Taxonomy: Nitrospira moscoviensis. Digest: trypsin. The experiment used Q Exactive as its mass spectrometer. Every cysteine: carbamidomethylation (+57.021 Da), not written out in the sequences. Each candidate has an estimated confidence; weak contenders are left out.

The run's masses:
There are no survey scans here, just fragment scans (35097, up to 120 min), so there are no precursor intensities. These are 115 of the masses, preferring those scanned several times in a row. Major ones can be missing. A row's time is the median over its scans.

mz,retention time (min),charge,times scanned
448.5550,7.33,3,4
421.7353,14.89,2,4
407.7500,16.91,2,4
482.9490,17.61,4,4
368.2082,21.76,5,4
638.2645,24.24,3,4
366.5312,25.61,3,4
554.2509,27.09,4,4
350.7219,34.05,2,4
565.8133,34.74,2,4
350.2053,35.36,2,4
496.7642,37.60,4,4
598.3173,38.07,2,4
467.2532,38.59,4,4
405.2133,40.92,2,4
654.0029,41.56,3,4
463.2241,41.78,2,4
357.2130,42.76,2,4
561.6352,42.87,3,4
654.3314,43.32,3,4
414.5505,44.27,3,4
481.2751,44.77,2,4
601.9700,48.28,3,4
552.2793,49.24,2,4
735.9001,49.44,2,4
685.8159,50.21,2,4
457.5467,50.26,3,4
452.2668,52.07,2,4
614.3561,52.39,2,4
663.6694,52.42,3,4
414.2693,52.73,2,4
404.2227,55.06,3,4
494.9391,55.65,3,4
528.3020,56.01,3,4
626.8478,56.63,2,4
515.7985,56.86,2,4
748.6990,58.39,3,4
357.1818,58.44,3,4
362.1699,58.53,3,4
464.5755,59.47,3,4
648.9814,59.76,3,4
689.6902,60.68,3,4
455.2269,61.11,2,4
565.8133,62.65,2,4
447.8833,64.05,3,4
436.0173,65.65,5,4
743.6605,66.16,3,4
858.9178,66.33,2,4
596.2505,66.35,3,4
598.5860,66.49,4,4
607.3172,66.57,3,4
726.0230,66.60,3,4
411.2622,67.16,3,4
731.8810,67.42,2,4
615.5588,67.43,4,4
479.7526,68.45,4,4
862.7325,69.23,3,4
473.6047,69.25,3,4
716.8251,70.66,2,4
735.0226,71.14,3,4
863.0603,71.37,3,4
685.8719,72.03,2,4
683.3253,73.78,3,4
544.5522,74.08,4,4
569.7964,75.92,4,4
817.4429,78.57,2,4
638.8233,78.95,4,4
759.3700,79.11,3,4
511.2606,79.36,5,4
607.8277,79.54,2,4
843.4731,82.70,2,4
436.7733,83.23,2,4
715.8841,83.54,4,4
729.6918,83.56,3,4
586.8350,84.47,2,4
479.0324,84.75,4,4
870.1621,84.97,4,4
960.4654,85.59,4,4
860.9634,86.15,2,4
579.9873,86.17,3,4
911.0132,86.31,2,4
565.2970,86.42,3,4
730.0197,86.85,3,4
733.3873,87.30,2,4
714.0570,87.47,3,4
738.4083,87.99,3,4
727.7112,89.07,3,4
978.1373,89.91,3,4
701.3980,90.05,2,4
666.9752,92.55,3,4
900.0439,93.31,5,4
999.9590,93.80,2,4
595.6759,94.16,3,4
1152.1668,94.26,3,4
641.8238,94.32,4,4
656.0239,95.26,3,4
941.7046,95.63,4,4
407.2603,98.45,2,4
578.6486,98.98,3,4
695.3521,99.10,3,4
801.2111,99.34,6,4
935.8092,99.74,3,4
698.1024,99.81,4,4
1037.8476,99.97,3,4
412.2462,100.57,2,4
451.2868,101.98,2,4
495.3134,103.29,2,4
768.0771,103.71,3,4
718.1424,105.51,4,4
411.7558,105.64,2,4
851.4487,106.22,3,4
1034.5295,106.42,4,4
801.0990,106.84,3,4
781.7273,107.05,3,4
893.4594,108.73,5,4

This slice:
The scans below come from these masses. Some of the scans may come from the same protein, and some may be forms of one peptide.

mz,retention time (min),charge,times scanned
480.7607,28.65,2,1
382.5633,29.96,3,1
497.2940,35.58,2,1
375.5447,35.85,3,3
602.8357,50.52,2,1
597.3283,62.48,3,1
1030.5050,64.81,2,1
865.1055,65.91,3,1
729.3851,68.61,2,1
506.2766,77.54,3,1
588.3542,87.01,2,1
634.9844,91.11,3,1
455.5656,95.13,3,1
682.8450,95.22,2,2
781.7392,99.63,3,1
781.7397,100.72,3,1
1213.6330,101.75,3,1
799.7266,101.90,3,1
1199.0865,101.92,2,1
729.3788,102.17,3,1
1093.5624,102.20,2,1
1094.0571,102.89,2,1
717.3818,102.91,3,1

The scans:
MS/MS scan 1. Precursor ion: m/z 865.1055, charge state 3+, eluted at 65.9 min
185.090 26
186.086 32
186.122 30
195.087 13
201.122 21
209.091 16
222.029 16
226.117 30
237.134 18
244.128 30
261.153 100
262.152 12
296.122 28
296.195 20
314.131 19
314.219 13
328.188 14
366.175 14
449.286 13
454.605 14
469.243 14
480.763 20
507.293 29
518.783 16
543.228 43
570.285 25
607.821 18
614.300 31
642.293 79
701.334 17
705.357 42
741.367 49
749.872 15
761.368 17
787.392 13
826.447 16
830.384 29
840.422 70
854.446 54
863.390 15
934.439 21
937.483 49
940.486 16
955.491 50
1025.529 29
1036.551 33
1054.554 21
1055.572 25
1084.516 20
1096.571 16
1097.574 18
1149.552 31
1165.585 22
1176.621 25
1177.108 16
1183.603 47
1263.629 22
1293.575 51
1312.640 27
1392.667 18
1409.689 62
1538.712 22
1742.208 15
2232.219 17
What each peak is: y2 261.153 | y4 507.293 | y7 840.422 | y9 1025.529 | y10 1096.571 | y12 1312.640 | y13 1409.689 | y13²⁺ 705.357 | y14 1538.712 | b2 186.086 | b5 543.228 | b6 642.293 | b7 741.367 | b8 854.446 | b9 955.491 | b10 1054.554 | b11 1183.603 | y2-NH3 244.128 | y13-NH3 1392.667 | y14-NH3²⁺ 761.368 | b9-H2O 937.483 | b9-H2O²⁺ 469.243 | b10-H2O 1036.551 | b10-H2O²⁺ 518.783 | b11-H2O 1165.585 | b12-NH3 1263.629 | a6 614.300 | a8 826.447 | internal PS 185.090 | internal GK 186.122 | internal GH 195.087 | internal TV 201.122 | internal HV 237.134 | internal EPS-H2O 296.122 | internal EPS 314.131 | internal HVVL 449.286 | internal PSEAGK 570.285 | y10+i 1097.574
Candidates, best first:
1. GQYGHVVLTVEPSEAGKGFEFVNK via the M+1 peak (secure)

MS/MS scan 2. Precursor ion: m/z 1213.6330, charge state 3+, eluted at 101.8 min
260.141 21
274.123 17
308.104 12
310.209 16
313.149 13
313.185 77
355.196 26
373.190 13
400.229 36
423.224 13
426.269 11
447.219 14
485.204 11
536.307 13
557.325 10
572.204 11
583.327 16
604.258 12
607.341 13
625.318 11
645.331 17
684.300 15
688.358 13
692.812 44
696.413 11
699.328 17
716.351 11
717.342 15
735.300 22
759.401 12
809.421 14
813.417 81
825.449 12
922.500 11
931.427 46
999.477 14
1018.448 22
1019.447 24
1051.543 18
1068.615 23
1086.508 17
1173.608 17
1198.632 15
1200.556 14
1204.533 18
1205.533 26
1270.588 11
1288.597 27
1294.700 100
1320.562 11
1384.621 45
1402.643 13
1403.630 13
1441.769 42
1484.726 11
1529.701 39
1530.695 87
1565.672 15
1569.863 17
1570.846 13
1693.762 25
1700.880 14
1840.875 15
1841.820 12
What each peak is: y5 557.325 | y6 688.358 | y7 759.401 | y10 1068.615 | y12 1294.700 | y13 1441.769 | y14 1569.863 | y15 1700.880 | b7 604.258 | b8 717.342 | b13 1288.597 | b15 1484.726 | y3-H2O 355.196 | b4-H2O 313.149 | b6-H2O 485.204 | b8-H2O 699.328 | b13-H2O 1270.588 | internal AMA 274.123 | internal PVL 310.209 | internal PEPV 423.224 | internal PEPVI 536.307 | internal PVIAMA 583.327 | internal PEPVIA 607.341
Candidates, best first:
1. GATTGDTLADEKQPVLLEVMKFPEPVIAMAIEPK (probable)
Looks chimeric with: NVVLCFYPLDWSPVCQGENK, charge 2, m/z 1213.06; its peaks: b3 313.185 | b4 426.269 | y4 447.219 | y6 735.300 | y8 931.427 | y10 1204.533 | y13 1529.701

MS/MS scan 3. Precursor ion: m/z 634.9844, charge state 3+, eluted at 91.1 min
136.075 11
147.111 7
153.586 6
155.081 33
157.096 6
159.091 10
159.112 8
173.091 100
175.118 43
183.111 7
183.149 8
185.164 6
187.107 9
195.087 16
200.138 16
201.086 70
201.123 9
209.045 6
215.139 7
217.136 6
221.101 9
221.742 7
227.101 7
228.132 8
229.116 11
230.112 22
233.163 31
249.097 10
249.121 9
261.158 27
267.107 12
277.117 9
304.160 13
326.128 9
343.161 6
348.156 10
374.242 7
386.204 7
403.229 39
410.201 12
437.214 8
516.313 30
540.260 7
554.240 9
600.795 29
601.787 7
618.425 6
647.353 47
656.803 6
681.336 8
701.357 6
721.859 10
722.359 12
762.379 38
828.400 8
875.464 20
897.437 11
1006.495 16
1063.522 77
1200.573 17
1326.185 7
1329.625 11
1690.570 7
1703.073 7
What each peak is: y1 175.118 | y2 304.160 | y3 403.229 | y4 516.313 | y5 647.353 | y6 762.379 | y7 875.464 | y8 1006.495 | y9 1063.522 | y10 1200.573 | y10²⁺ 600.795 | y11 1329.625 | y12²⁺ 721.859 | b2 201.086 | b3 348.156 | b8 897.437 | y3-NH3 386.204 | y11-NH3²⁺ 656.803 | a2 173.091 | internal HG 195.087 | internal ID-CO 201.123 | internal ID 229.116 | internal FL-CO 233.163 | internal EH-H2O 249.097 | internal EF-CO 249.121 | internal FL 261.158 | internal EH 267.107 | internal EF 277.117 | internal HGM 326.128 | internal FLL 374.242 | internal LEHG 437.214 | y12²⁺+i 722.359
Candidates, best first:
1. AEFLLEHGMIDMIVER (secure)

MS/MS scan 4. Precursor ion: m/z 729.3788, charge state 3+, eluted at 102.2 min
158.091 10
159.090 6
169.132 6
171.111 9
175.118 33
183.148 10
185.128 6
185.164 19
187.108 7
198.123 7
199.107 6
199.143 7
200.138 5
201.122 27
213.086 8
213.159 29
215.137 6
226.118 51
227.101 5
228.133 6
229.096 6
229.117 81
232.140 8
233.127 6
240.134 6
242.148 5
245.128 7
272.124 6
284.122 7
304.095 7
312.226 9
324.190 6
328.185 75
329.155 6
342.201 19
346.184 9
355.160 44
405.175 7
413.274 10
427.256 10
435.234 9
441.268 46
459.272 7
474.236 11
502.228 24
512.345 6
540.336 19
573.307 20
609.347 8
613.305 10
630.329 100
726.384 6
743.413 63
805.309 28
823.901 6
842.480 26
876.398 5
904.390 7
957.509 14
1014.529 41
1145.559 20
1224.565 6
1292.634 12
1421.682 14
What each peak is: y1 175.118 | y2 232.140 | y3 346.184 | y5 573.307 | y6 630.329 | y7 743.413 | y8 842.480 | y9 957.509 | y10 1014.529 | y11 1145.559 | y12 1292.634 | y13 1421.682 | y15²⁺ 823.901 | b2 229.117 | b3 328.185 | b4 441.268 | b5 540.336 | y1-NH3 158.091 | y3-NH3 329.155 | y6-NH3 613.305 | y7-NH3 726.384 | a2 201.122 | a4 413.274 | a5 512.345 | internal IG 171.111 | internal VL-CO 185.164 | internal PQ-CO 198.123 | internal NL-CO 200.138 | internal VL 213.159 | internal PQ 226.118 | internal NL 228.133 | internal GDV 272.124 | internal MGD 304.095 | internal VLV 312.226 | internal EVL-H2O 324.190 | internal EVL 342.201 | internal PQE 355.160 | internal QEF 405.175 | internal PQEF 502.228
Candidates, best first:
1. VEVLVPQEFMGDVIGNLNGR (secure)

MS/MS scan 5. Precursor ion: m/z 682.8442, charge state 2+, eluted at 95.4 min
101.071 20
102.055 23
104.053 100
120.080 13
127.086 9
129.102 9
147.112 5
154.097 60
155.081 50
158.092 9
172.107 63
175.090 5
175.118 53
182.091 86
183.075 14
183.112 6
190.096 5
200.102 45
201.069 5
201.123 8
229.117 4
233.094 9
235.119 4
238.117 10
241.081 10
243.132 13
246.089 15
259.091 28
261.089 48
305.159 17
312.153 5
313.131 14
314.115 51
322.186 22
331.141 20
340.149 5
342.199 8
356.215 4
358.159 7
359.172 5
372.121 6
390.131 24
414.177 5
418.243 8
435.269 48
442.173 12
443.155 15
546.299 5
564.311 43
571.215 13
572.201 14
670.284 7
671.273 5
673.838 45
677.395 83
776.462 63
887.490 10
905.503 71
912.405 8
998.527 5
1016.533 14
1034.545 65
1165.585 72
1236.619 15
What each peak is: y1 175.118 | y2 322.186 | y3 435.269 | y4 564.311 | y5 677.395 | y6 776.462 | y7 905.503 | y8 1034.545 | y9 1165.585 | y10 1236.619 | b2 200.102 | b3 331.141 | y1-NH3 158.092 | y2-NH3 305.159 | y3-NH3 418.243 | y4-H2O 546.299 | y7-H2O 887.490 | y8-H2O 1016.533 | b2-H2O 182.091 | b2-NH3 183.075 | b3-H2O 313.131 | b3-NH3 314.115 | b4-H2O 442.173 | b4-NH3 443.155 | b5-H2O 571.215 | b5-NH3 572.201 | b6-H2O 670.284 | b6-NH3 671.273 | b8-H2O 912.405 | a1 101.071 | a2 172.107 | p-H2O²⁺ 673.838 | internal EV-CO 201.123 | internal EV 229.117 | internal ME-CO 233.094 | internal EE-H2O 241.081 | internal LE 243.132 | internal EE 259.091 | internal ME 261.089 | internal EEV-H2O 340.149 | internal EVL 342.199 | internal LEL 356.215 | internal EEV 358.159 | internal MEE-H2O 372.121 | internal MEE 390.131 | immonium E 102.055 | immonium M 104.053 | immonium F 120.080
Candidates, best first:
1. QAMEEVLELFR (secure)

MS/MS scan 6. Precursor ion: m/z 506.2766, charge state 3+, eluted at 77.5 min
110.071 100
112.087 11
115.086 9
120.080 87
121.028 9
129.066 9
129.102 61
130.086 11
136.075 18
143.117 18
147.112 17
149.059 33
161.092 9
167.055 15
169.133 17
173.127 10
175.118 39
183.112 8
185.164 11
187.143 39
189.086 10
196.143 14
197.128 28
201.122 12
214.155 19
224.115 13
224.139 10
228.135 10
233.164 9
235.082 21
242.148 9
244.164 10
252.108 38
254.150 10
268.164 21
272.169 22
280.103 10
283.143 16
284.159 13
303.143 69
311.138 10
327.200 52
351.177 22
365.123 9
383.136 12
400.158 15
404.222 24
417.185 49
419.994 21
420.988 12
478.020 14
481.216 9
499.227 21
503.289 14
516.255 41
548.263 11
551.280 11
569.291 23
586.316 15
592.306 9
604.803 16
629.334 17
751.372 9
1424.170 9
What each peak is: y2 303.143 | y3 417.185 | y4 516.255 | y5 629.334 | b2 242.148 | b5 586.316 | y3-NH3 400.158 | y4-NH3 499.227 | b2-H2O 224.139 | b5-NH3 569.291 | a2 214.155 | internal LVN 327.200 | internal VNH 351.177 | immonium H 110.071 | immonium F 120.080
Candidates, best first:
1. QLKDTLSTLVNHF via the M+1 peak (secure)

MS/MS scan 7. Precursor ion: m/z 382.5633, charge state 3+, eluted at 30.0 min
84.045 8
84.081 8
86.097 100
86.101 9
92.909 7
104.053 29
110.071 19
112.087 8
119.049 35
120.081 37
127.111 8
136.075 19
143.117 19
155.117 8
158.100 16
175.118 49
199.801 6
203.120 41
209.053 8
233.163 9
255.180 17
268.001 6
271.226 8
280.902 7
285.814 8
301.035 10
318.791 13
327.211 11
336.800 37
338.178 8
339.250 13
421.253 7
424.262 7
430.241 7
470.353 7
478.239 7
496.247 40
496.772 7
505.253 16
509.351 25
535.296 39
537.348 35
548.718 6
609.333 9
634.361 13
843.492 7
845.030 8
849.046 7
What each peak is: y1 175.118 | y2 338.178 | y4 496.247 | y5 609.333 | b3 327.211 | b4 424.262 | b5 537.348 | y4-H2O 478.239 | a2 143.117 | a5 509.351 | immonium L/I 86.097 | immonium R-NH3 112.087 | immonium Y 136.075
Candidates, best first:
1. AVRPILGTYR (secure)

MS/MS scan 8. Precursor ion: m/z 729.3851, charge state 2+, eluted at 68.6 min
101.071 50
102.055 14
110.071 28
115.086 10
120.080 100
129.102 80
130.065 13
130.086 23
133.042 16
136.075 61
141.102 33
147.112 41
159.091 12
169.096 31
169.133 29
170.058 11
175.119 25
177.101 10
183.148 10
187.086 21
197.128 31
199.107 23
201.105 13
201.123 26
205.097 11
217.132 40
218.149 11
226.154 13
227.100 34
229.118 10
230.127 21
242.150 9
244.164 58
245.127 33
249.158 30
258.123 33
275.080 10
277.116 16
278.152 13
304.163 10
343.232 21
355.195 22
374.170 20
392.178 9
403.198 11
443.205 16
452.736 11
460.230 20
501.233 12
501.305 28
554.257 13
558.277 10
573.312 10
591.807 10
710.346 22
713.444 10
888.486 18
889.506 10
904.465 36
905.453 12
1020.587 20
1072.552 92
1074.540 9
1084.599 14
What each peak is: y1 147.112 | y2 244.164 | y8 888.486 | y10 1084.599 | b2 245.127 | b3 374.170 | y1-H2O 129.102 | y1-NH3 130.086 | y2-H2O 226.154 | y3-H2O 355.195 | a2 217.132 | internal IAM[+15.9949]A 403.198 | immonium E 102.055 | immonium F 120.080
Candidates, best first:
1. FPEPVIAM[+15.9949]AIEPK (probable)

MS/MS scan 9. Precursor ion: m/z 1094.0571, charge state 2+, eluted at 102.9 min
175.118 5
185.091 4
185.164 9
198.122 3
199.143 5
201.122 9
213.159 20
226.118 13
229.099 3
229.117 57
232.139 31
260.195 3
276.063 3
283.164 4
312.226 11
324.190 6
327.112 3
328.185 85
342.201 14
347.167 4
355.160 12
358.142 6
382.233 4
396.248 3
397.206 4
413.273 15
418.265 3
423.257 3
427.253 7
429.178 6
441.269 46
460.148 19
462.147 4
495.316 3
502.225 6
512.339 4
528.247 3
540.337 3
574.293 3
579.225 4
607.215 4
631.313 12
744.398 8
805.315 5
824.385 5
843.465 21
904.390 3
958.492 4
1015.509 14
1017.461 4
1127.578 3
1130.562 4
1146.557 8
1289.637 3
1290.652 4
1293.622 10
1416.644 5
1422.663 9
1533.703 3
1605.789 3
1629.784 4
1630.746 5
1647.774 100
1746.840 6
Compared with scan 4, this peptide measures about 0.99 Da heavier. Shared peaks include that scan's b2, b3, b4, b5, y1 and y2. Shifted by that mass: that scan's y3 to 347.167, y5 to 574.293, y6 to 631.313, y7 to 744.398, y8 to 843.465.
What each peak is: y1 175.118 | y2 232.139 | y3 347.167 | y5 574.293 | y6 631.313 | y7 744.398 | y8 843.465 | y9 958.492 | y10 1015.509 | y11 1146.557 | y12 1293.622 | y13 1422.663 | y15 1647.774 | y15²⁺ 824.385 | y16 1746.840 | b2 229.117 | b3 328.185 | b4 441.269 | b5 540.337 | y14-NH3 1533.703 | y15-NH3 1630.746 | b4-H2O 423.257 | a2 201.122 | a4 413.273 | a5 512.339 | internal VL-CO 185.164 | internal PQ-CO 198.122 | internal VL 213.159 | internal PQ 226.118 | internal VLV 312.226 | internal EVL-H2O 324.190 | internal EVL 342.201 | internal PQE 355.160 | internal PQEF 502.225
Candidates, best first:
1. VEVLVPQEFMGDVIGNLN[+0.9840]GR (secure)

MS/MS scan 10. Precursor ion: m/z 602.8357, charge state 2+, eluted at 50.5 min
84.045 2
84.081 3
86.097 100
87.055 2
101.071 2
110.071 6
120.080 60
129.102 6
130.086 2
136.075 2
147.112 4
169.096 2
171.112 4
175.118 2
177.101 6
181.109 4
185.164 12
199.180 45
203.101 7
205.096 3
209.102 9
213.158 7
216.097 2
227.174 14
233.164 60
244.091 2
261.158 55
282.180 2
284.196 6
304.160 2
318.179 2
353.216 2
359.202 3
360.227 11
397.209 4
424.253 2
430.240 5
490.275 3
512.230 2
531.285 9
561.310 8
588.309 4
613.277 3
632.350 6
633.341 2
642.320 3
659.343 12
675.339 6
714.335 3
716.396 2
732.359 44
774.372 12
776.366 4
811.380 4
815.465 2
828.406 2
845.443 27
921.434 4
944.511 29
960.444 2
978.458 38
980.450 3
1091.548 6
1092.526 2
What each peak is: y2 304.160 | y4 531.285 | y5 588.309 | y6 675.339 | y7 732.359 | y8 845.443 | y9 944.511 | b2 261.158 | b3 360.227 | a2 233.164 | internal LG 171.112 | internal IV-CO 185.164 | internal IV 213.158 | immonium E-H2O 84.045 | immonium L/I 86.097 | immonium Q 101.071 | immonium F 120.080
Candidates, best first:
1. FIVLGSGQVRE (secure)
Looks chimeric with: ILGFDQTARPS, charge 2, m/z 602.82; its peaks: y2 203.101 | b2 227.174 | b3 284.196 | y3 359.202 | y4 430.240 | y6 659.343 | y7 774.372 | y8 921.434 | y9 978.458 | y10 1091.548

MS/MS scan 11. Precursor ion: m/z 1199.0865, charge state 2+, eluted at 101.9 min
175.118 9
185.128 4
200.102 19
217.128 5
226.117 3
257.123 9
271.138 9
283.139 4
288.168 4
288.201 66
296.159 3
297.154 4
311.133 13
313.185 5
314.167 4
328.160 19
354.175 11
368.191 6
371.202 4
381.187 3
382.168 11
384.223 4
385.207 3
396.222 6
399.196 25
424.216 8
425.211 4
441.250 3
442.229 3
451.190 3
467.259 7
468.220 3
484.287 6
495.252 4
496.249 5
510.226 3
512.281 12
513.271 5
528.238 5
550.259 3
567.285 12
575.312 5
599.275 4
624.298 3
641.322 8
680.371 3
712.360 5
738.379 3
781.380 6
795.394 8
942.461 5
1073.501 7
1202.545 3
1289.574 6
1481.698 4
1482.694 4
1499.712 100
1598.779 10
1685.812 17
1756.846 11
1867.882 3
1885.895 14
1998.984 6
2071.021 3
What each peak is: y1 175.118 | y2 288.201 | y5 575.312 | y6 738.379 | y7 795.394 | y8 942.461 | y9 1073.501 | y10 1202.545 | y11 1289.574 | y13 1499.712 | y14 1598.779 | y15 1685.812 | y16 1756.846 | y17 1885.895 | y18 1998.984 | b3 200.102 | b4 328.160 | b5 399.196 | b6 512.281 | b7 641.322 | b8 712.360 | y13-H2O 1481.698 | y13-NH3 1482.694 | y17-H2O 1867.882 | b4-NH3 311.133 | b5-H2O 381.187 | b5-NH3 382.168 | b6-NH3 495.252 | b7-NH3 624.298 | b9-H2O 781.380 | a5 371.202 | a6 484.287 | internal AI 185.128 | internal GAQ 257.123 | internal AQA 271.138 | internal AIE-H2O 296.159 | internal QAI 313.185 | internal AIE 314.167 | internal AQAI 384.223 | internal AIEA 385.207 | internal QAIE 442.229
Candidates, best first:
1. AGAQAIEASVPLSEMFGYATDLR (secure)

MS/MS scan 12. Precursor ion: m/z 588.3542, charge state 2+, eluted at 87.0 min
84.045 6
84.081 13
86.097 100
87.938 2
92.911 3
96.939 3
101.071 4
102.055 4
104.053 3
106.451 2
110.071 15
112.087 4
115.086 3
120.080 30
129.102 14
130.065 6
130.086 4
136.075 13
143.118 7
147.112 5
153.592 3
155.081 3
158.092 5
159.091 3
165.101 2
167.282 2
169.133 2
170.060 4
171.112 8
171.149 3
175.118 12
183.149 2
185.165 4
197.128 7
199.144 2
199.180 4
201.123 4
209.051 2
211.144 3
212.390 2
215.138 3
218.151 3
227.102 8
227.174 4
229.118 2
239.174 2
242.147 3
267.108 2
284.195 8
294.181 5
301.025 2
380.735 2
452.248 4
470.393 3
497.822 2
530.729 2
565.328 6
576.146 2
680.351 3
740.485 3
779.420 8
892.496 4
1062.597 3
What each peak is: y1 147.112 | y2 294.181 | y4 452.248 | y5 565.328 | y6 680.351 | y7 779.420 | y8 892.496 | y10 1062.597 | b2 171.112 | b3 284.195 | y1-H2O 129.102 | y1-NH3 130.086 | a2 143.118 | internal LL-CO 199.180 | internal DL-CO 201.123 | internal LL 227.174 | internal DL 229.118 | immonium K-NH3 84.081 | immonium L/I 86.097 | immonium F 120.080
Candidates, best first:
1. IGLLVDLGTFK (secure)

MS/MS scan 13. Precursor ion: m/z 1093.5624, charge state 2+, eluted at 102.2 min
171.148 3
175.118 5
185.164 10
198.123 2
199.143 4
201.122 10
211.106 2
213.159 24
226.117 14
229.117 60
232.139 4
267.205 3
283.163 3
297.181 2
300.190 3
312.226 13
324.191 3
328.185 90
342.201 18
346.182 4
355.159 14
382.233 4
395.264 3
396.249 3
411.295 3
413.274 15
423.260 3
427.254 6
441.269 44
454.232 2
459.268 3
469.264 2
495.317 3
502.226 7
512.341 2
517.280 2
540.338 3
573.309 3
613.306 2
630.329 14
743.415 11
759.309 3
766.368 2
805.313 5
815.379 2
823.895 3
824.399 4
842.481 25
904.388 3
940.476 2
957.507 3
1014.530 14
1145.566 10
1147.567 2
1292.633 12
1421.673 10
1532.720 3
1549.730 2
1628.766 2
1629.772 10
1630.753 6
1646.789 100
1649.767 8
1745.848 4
Same neutral mass as scan 4, at another charge and at about the same time. The peaks in common include that scan's y7, y8, y9, y10, y11, y12, y13 and y15²⁺.
What each peak is: y1 175.118 | y2 232.139 | y3 346.182 | y4 459.268 | y5 573.309 | y6 630.329 | y7 743.415 | y8 842.481 | y9 957.507 | y10 1014.530 | y11 1145.566 | y12 1292.633 | y13 1421.673 | y14 1549.730 | y15 1646.789 | y15²⁺ 823.895 | y16 1745.848 | b2 229.117 | b3 328.185 | b4 441.269 | b5 540.338 | y6-NH3 613.306 | y9-NH3 940.476 | y14-NH3 1532.720 | y14-H2O²⁺ 766.368 | y15-H2O 1628.766 | y15-NH3 1629.772 | y15-NH3²⁺ 815.379 | b2-H2O 211.106 | b4-H2O 423.260 | a2 201.122 | a3 300.190 | a4 413.274 | a5 512.341 | internal VL-CO 185.164 | internal PQ-CO 198.123 | internal VL 213.159 | internal PQ 226.117 | internal VLV 312.226 | internal EVL-H2O 324.191 | internal EVL 342.201 | internal PQE 355.159 | internal PQEF 502.226 | y15²⁺+i 824.399
Candidates, best first:
1. VEVLVPQEFMGDVIGNLNGR (secure)

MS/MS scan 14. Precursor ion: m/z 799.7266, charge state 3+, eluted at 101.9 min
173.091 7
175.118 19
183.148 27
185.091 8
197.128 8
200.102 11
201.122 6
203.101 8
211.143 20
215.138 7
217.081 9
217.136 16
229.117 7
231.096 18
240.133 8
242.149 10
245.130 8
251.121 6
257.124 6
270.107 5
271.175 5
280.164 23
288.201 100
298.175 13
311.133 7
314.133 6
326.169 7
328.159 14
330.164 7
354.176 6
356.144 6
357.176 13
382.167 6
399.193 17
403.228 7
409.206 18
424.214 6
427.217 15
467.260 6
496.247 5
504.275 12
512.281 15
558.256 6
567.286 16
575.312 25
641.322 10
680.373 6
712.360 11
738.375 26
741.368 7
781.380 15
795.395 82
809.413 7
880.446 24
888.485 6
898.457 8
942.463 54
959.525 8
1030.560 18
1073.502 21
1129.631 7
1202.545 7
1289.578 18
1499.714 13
Same neutral mass as scan 11, at another charge and at about the same time. The peaks in common include scan 11's y5, y6, y7, y8, y9, y10, y11 and y13.
What each peak is: y1 175.118 | y2 288.201 | y3 403.228 | y4 504.275 | y5 575.312 | y6 738.375 | y7 795.395 | y8 942.463 | y9 1073.502 | y10 1202.545 | y11 1289.578 | y13 1499.714 | b3 200.102 | b4 328.159 | b5 399.193 | b6 512.281 | b7 641.322 | b8 712.360 | b10 898.457 | y2-NH3 271.175 | b4-NH3 311.133 | b5-NH3 382.167 | b9-H2O 781.380 | b10-H2O 880.446 | internal AT 173.091 | internal PL-CO 183.148 | internal VP 197.128 | internal LS 201.122 | internal PL 211.143 | internal SE 217.081 | internal DL 229.117 | internal GAQ 257.124 | internal PLS-H2O 280.164 | internal PLS 298.175 | internal LSE 330.164 | internal PLSE 427.217 | internal PLSEM 558.256
Candidates, best first:
1. AGAQAIEASVPLSEMFGYATDLR (secure)

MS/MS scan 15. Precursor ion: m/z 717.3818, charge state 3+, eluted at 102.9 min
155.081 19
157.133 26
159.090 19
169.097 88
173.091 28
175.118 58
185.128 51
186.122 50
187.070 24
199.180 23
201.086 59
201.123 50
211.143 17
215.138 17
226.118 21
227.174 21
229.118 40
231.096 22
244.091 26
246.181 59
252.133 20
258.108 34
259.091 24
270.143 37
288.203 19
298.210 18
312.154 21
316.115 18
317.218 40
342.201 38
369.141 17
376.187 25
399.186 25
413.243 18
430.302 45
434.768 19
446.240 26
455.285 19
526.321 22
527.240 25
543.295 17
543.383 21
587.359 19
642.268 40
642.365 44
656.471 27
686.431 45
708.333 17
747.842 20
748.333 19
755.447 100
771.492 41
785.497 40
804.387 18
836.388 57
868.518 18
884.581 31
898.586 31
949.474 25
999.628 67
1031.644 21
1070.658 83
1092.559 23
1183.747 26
What each peak is: y2 246.181 | y3 317.218 | y4 430.302 | y5 543.383 | y6 656.471 | y7 771.492 | y8 884.581 | y9 1031.644 | b2 169.097 | b3 270.143 | b4 399.186 | b5 527.240 | b6 642.268 | b13²⁺ 747.842 | b14²⁺ 804.387 | b3-H2O 252.133 | internal ILA 298.210 | internal LDL 342.201 | internal FLD 376.187 | internal LDLI 455.285
Candidates, best first:
1. PATEQDYGKEFLDLILAVK (secure)

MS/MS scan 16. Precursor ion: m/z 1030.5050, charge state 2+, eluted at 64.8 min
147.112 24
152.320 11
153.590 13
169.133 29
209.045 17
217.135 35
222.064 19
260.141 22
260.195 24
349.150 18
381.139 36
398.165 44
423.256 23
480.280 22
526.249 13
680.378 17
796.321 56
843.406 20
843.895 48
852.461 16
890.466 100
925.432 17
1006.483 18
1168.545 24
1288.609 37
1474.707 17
What each peak is: nothing assigned
Candidates, best first: not identified

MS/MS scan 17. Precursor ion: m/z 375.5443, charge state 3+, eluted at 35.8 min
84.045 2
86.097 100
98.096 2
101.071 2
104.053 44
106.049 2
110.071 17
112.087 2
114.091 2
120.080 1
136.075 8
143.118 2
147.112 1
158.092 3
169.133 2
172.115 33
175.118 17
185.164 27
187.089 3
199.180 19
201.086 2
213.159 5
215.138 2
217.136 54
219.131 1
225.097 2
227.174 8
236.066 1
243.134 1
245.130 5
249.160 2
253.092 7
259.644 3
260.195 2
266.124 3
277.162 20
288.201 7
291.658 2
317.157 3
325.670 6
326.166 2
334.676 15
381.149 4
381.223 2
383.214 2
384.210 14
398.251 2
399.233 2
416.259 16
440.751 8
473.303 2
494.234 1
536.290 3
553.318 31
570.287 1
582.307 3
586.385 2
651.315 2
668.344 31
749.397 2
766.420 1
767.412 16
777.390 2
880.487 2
What each peak is: y1 175.118 | y2 288.201 | y3 416.259 | y4 553.318 | y4²⁺ 277.162 | y5 668.344 | y5²⁺ 334.676 | y6 767.412 | y6²⁺ 384.210 | y7²⁺ 440.751 | b2 245.130 | y1-NH3 158.092 | y3-H2O 398.251 | y3-NH3 399.233 | y4-NH3 536.290 | y5-NH3 651.315 | y5-H2O²⁺ 325.670 | y5-NH3²⁺ 326.166 | y6-H2O 749.397 | a2 217.136 | internal LV-CO 185.164 | internal IL-CO 199.180 | internal LV 213.159 | internal DH-CO 225.097 | internal IL 227.174 | internal DH 253.092 | internal HQ 266.124 | internal DHQ 381.149 | internal DHQI 494.234 | immonium Q-NH3 84.045 | immonium L/I 86.097 | immonium Q 101.071 | immonium M 104.053 | immonium H 110.071 | immonium R-NH3 112.087
Candidates, best first:
1. MILVDHQIR (secure)

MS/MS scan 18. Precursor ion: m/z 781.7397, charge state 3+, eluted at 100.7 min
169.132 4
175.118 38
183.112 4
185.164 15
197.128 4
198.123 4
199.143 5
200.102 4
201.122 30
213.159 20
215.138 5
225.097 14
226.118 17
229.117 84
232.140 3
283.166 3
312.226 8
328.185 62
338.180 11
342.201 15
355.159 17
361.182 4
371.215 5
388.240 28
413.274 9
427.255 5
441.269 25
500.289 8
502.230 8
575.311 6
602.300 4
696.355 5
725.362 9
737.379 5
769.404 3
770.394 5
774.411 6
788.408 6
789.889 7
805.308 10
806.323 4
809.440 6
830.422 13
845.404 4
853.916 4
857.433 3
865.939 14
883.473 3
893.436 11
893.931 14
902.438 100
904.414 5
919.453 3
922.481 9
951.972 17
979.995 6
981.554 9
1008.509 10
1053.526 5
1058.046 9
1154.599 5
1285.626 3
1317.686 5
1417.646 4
Against scan 9, this peptide measures about 156.10 Da heavier. The peaks in common include that scan's b2, b3, b4 and y1. Moved by the same mass, divided by the ion's charge: scan 9's y2 to 388.240 (y3 here), y15²⁺ to 902.438 (y16²⁺ here).
What each peak is: y1 175.118 | y3 388.240 | y9²⁺ 500.289 | y13²⁺ 725.362 | y14²⁺ 789.889 | y15²⁺ 853.916 | y16²⁺ 902.438 | y17²⁺ 951.972 | y18²⁺ 1008.509 | y19²⁺ 1058.046 | b2 229.117 | b3 328.185 | b4 441.269 | y3-NH3 371.215 | y8-NH3 883.473 | y12-NH3 1285.626 | y15-NH3²⁺ 845.404 | y16-H2O²⁺ 893.436 | y16-NH3²⁺ 893.931 | a2 201.122 | a4 413.274 | internal VP-CO 169.132 | internal VL-CO 185.164 | internal VP 197.128 | internal PQ-CO 198.123 | internal VL 213.159 | internal PQ 226.118 | internal VLV 312.226 | internal EVL 342.201 | internal PQE 355.159 | internal PQEF 502.230
Candidates, best first:
1. VEVLVPQEFMGDVIGNLN[+0.9840]GRR (probable)

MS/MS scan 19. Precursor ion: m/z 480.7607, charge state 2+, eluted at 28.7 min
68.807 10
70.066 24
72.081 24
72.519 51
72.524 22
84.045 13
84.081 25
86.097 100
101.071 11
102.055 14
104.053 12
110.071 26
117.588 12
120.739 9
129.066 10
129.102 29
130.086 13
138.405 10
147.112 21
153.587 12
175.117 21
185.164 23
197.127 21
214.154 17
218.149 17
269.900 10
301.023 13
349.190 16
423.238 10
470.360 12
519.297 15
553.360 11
What each peak is: y1 147.112 | y2 218.149 | y3 349.190 | y5 519.297 | y1-H2O 129.102 | y1-NH3 130.086 | a1 101.071 | a2 214.154 | immonium E-H2O 84.045 | immonium K-NH3 84.081 | immonium L/I 86.097 | immonium E 102.055 | immonium M 104.053
Candidates, best first:
1. QIAEGIMAK (secure)

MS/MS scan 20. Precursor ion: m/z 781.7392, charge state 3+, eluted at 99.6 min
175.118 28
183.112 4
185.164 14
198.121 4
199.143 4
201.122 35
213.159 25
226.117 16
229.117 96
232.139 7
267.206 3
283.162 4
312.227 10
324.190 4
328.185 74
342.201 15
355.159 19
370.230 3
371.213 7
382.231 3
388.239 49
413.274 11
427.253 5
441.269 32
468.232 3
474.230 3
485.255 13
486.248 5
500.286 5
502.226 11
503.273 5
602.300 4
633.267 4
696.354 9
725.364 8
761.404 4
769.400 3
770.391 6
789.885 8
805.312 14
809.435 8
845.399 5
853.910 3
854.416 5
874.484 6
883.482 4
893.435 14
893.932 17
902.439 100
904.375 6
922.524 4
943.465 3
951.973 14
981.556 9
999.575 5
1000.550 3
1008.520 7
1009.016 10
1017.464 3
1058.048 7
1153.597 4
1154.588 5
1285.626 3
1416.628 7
Same precursor as scan 18. Recurring here: scan 18's y9²⁺, y13²⁺, y14²⁺, y15²⁺, y16²⁺, y17²⁺, y18²⁺ and y19²⁺.
What each peak is: y1 175.118 | y3 388.239 | y9²⁺ 500.286 | y13²⁺ 725.364 | y14²⁺ 789.885 | y15²⁺ 853.910 | y16²⁺ 902.439 | y17²⁺ 951.973 | y18²⁺ 1008.520 | y19²⁺ 1058.048 | b2 229.117 | b3 328.185 | b4 441.269 | y3-H2O 370.230 | y3-NH3 371.213 | y4-H2O 485.255 | y7-NH3 770.391 | y11-H2O 1153.597 | y12-NH3 1285.626 | y15-NH3²⁺ 845.399 | y16-H2O²⁺ 893.435 | y16-NH3²⁺ 893.932 | y17-NH3²⁺ 943.465 | b10-H2O 1154.588 | a2 201.122 | a4 413.274 | internal VL-CO 185.164 | internal PQ-CO 198.121 | internal VL 213.159 | internal PQ 226.117 | internal VLV 312.227 | internal EVL-H2O 324.190 | internal EVL 342.201 | internal PQE 355.159 | internal PQEF 502.226 | internal PQEFM 633.267 | y15²⁺+i 854.416 | y18²⁺+i 1009.016
Candidates, best first:
1. VEVLVPQEFMGDVIGNLN[+0.9840]GRR (secure)

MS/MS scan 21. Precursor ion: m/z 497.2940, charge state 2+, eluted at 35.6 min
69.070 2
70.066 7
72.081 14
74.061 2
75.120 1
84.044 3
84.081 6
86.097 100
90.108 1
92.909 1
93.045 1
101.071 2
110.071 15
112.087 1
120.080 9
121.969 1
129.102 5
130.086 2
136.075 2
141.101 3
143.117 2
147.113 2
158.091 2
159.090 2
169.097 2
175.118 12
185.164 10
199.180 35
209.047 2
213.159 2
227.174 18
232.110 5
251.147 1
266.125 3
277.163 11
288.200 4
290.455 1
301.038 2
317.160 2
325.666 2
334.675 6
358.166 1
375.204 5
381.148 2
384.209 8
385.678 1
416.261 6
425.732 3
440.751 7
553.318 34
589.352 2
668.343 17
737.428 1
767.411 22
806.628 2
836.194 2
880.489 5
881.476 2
Against scan 17, the neutral mass is about 131.04 Da lighter. Recurring here: scan 17's y3, y4, y4²⁺, y5, y5²⁺, y6, y6²⁺ and y7²⁺.
What each peak is: y1 175.118 | y2 288.200 | y3 416.261 | y4 553.318 | y4²⁺ 277.163 | y5 668.343 | y5²⁺ 334.675 | y6 767.411 | y6²⁺ 384.209 | y7 880.489 | y7²⁺ 440.751 | b2 227.174 | y1-NH3 158.091 | y6-H2O²⁺ 375.204 | a2 199.180 | internal LV-CO 185.164 | internal LV 213.159 | internal HQ 266.125 | internal DHQ 381.148 | immonium V 72.081 | immonium Q-NH3 84.044 | immonium L/I 86.097 | immonium Q 101.071 | immonium H 110.071 | immonium R-NH3 112.087
Candidates, best first:
1. ILVDHQIR (secure)

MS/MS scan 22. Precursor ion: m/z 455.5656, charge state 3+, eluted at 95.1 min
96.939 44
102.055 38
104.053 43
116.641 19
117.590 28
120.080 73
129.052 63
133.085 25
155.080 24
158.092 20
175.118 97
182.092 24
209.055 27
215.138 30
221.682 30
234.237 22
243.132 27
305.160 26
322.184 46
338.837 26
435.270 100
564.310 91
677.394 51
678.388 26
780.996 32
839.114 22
Same neutral mass as scan 5, in a different charge state and at about the same time. The peaks in common include that scan's y1, y2, y3, y4 and y5.
What each peak is: y1 175.118 | y2 322.184 | y3 435.270 | y4 564.310 | y5 677.394 | y1-NH3 158.092 | y2-NH3 305.160 | b2-H2O 182.092 | internal LE-CO 215.138 | internal LE 243.132 | immonium E 102.055 | immonium M 104.053 | immonium F 120.080
Candidates, best first:
1. QAMEEVLELFR (secure)

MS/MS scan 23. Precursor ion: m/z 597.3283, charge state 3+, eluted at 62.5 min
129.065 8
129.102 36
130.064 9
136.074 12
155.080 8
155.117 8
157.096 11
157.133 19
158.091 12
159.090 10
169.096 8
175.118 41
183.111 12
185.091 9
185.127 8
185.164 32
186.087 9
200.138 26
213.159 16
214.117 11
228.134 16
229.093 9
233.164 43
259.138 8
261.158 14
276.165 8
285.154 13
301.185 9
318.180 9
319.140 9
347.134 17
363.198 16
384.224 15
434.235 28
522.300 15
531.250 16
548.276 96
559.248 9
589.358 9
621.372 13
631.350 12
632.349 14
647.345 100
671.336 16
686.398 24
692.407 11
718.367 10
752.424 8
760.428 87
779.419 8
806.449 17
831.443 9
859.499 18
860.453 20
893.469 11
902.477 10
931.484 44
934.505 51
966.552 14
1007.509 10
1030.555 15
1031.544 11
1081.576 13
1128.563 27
What each peak is: y1 175.118 | y2 276.165 | y3 363.198 | y4 434.235 | y5 548.276 | y6 647.345 | y7 760.428 | y8 859.499 | b2 261.158 | b8 860.453 | b9 931.484 | b10 1030.555 | y1-NH3 158.091 | y2-NH3 259.138 | y5-NH3 531.250 | a2 233.164 | internal AG 129.065 | internal VL-CO 185.164 | internal NA 186.087 | internal VL 213.159 | internal VN 214.117 | internal GAV 228.134 | internal VNA 285.154
Candidates, best first:
1. FLKEVDAGAVLVNASTR (secure)

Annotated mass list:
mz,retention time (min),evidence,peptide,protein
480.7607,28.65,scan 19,QIAEGIMAK,fusA
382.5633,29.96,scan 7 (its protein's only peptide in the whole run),AVRPILGTYR,Lipoprotein (A0A0K2GBM4) (rests on one peptide)
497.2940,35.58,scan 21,ILVDHQIR,Putative dCTP deaminase (A0A0K2GHR9)
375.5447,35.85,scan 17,MILVDHQIR,Putative dCTP deaminase (A0A0K2GHR9)
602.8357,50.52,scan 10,FIVLGSGQVRE,proA
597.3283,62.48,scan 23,FLKEVDAGAVLVNASTR,proA
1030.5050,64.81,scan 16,unknown,-
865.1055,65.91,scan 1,GQYGHVVLTVEPSEAGKGFEFVNK via the M+1 peak,fusA
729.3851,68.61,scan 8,FPEPVIAM[+15.9949]AIEPK,fusA
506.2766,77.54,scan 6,QLKDTLSTLVNHF via the M+1 peak,accD
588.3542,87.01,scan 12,IGLLVDLGTFK,accD
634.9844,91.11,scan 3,AEFLLEHGMIDMIVER,accD
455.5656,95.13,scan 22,QAMEEVLELFR,Putative dCTP deaminase (A0A0K2GHR9)
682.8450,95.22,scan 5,QAMEEVLELFR,Putative dCTP deaminase (A0A0K2GHR9)
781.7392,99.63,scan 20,VEVLVPQEFMGDVIGNLN[+0.9840]GRR,fusA
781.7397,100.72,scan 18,VEVLVPQEFMGDVIGNLN[+0.9840]GRR,fusA
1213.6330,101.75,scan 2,GATTGDTLADEKQPVLLEVMKFPEPVIAMAIEPK,fusA
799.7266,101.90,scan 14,AGAQAIEASVPLSEMFGYATDLR,fusA
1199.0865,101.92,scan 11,AGAQAIEASVPLSEMFGYATDLR,fusA
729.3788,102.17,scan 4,VEVLVPQEFMGDVIGNLNGR,fusA
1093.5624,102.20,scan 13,VEVLVPQEFMGDVIGNLNGR,fusA
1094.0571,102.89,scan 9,VEVLVPQEFMGDVIGNLN[+0.9840]GR,fusA
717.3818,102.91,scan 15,PATEQDYGKEFLDLILAVK,proA

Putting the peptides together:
- Scans 1, 2, 4, 8, 9, 11, 13, 14, 18, 19 and 20: 7 peptides of Elongation factor G (fusA, A0A0K2G9I2). These scans cover residues 382-415, 504-527, 607-627, 637-659 and 681-689 of its 693 residues.
- Scans 3, 6 and 12: 3 peptides of Acetyl-coenzyme A carboxylase carboxyl transferase subunit beta (accD, A0A0K2GA92). These scans cover residues 62-72, 249-264 and 266-278 of its 278 residues.
- Scans 5, 17, 21 and 22: 3 peptides of Putative dCTP deaminase (NITMOv2_3786, A0A0K2GHR9). These scans cover residues 1-9 and 239-249 of its 304 residues.
- Scans 10, 15 and 23: 3 peptides of Gamma-glutamyl phosphate reductase (proA, A0A0K2GFW8). These scans cover residues 323-341, 375-391 and 427-437 of its 437 residues.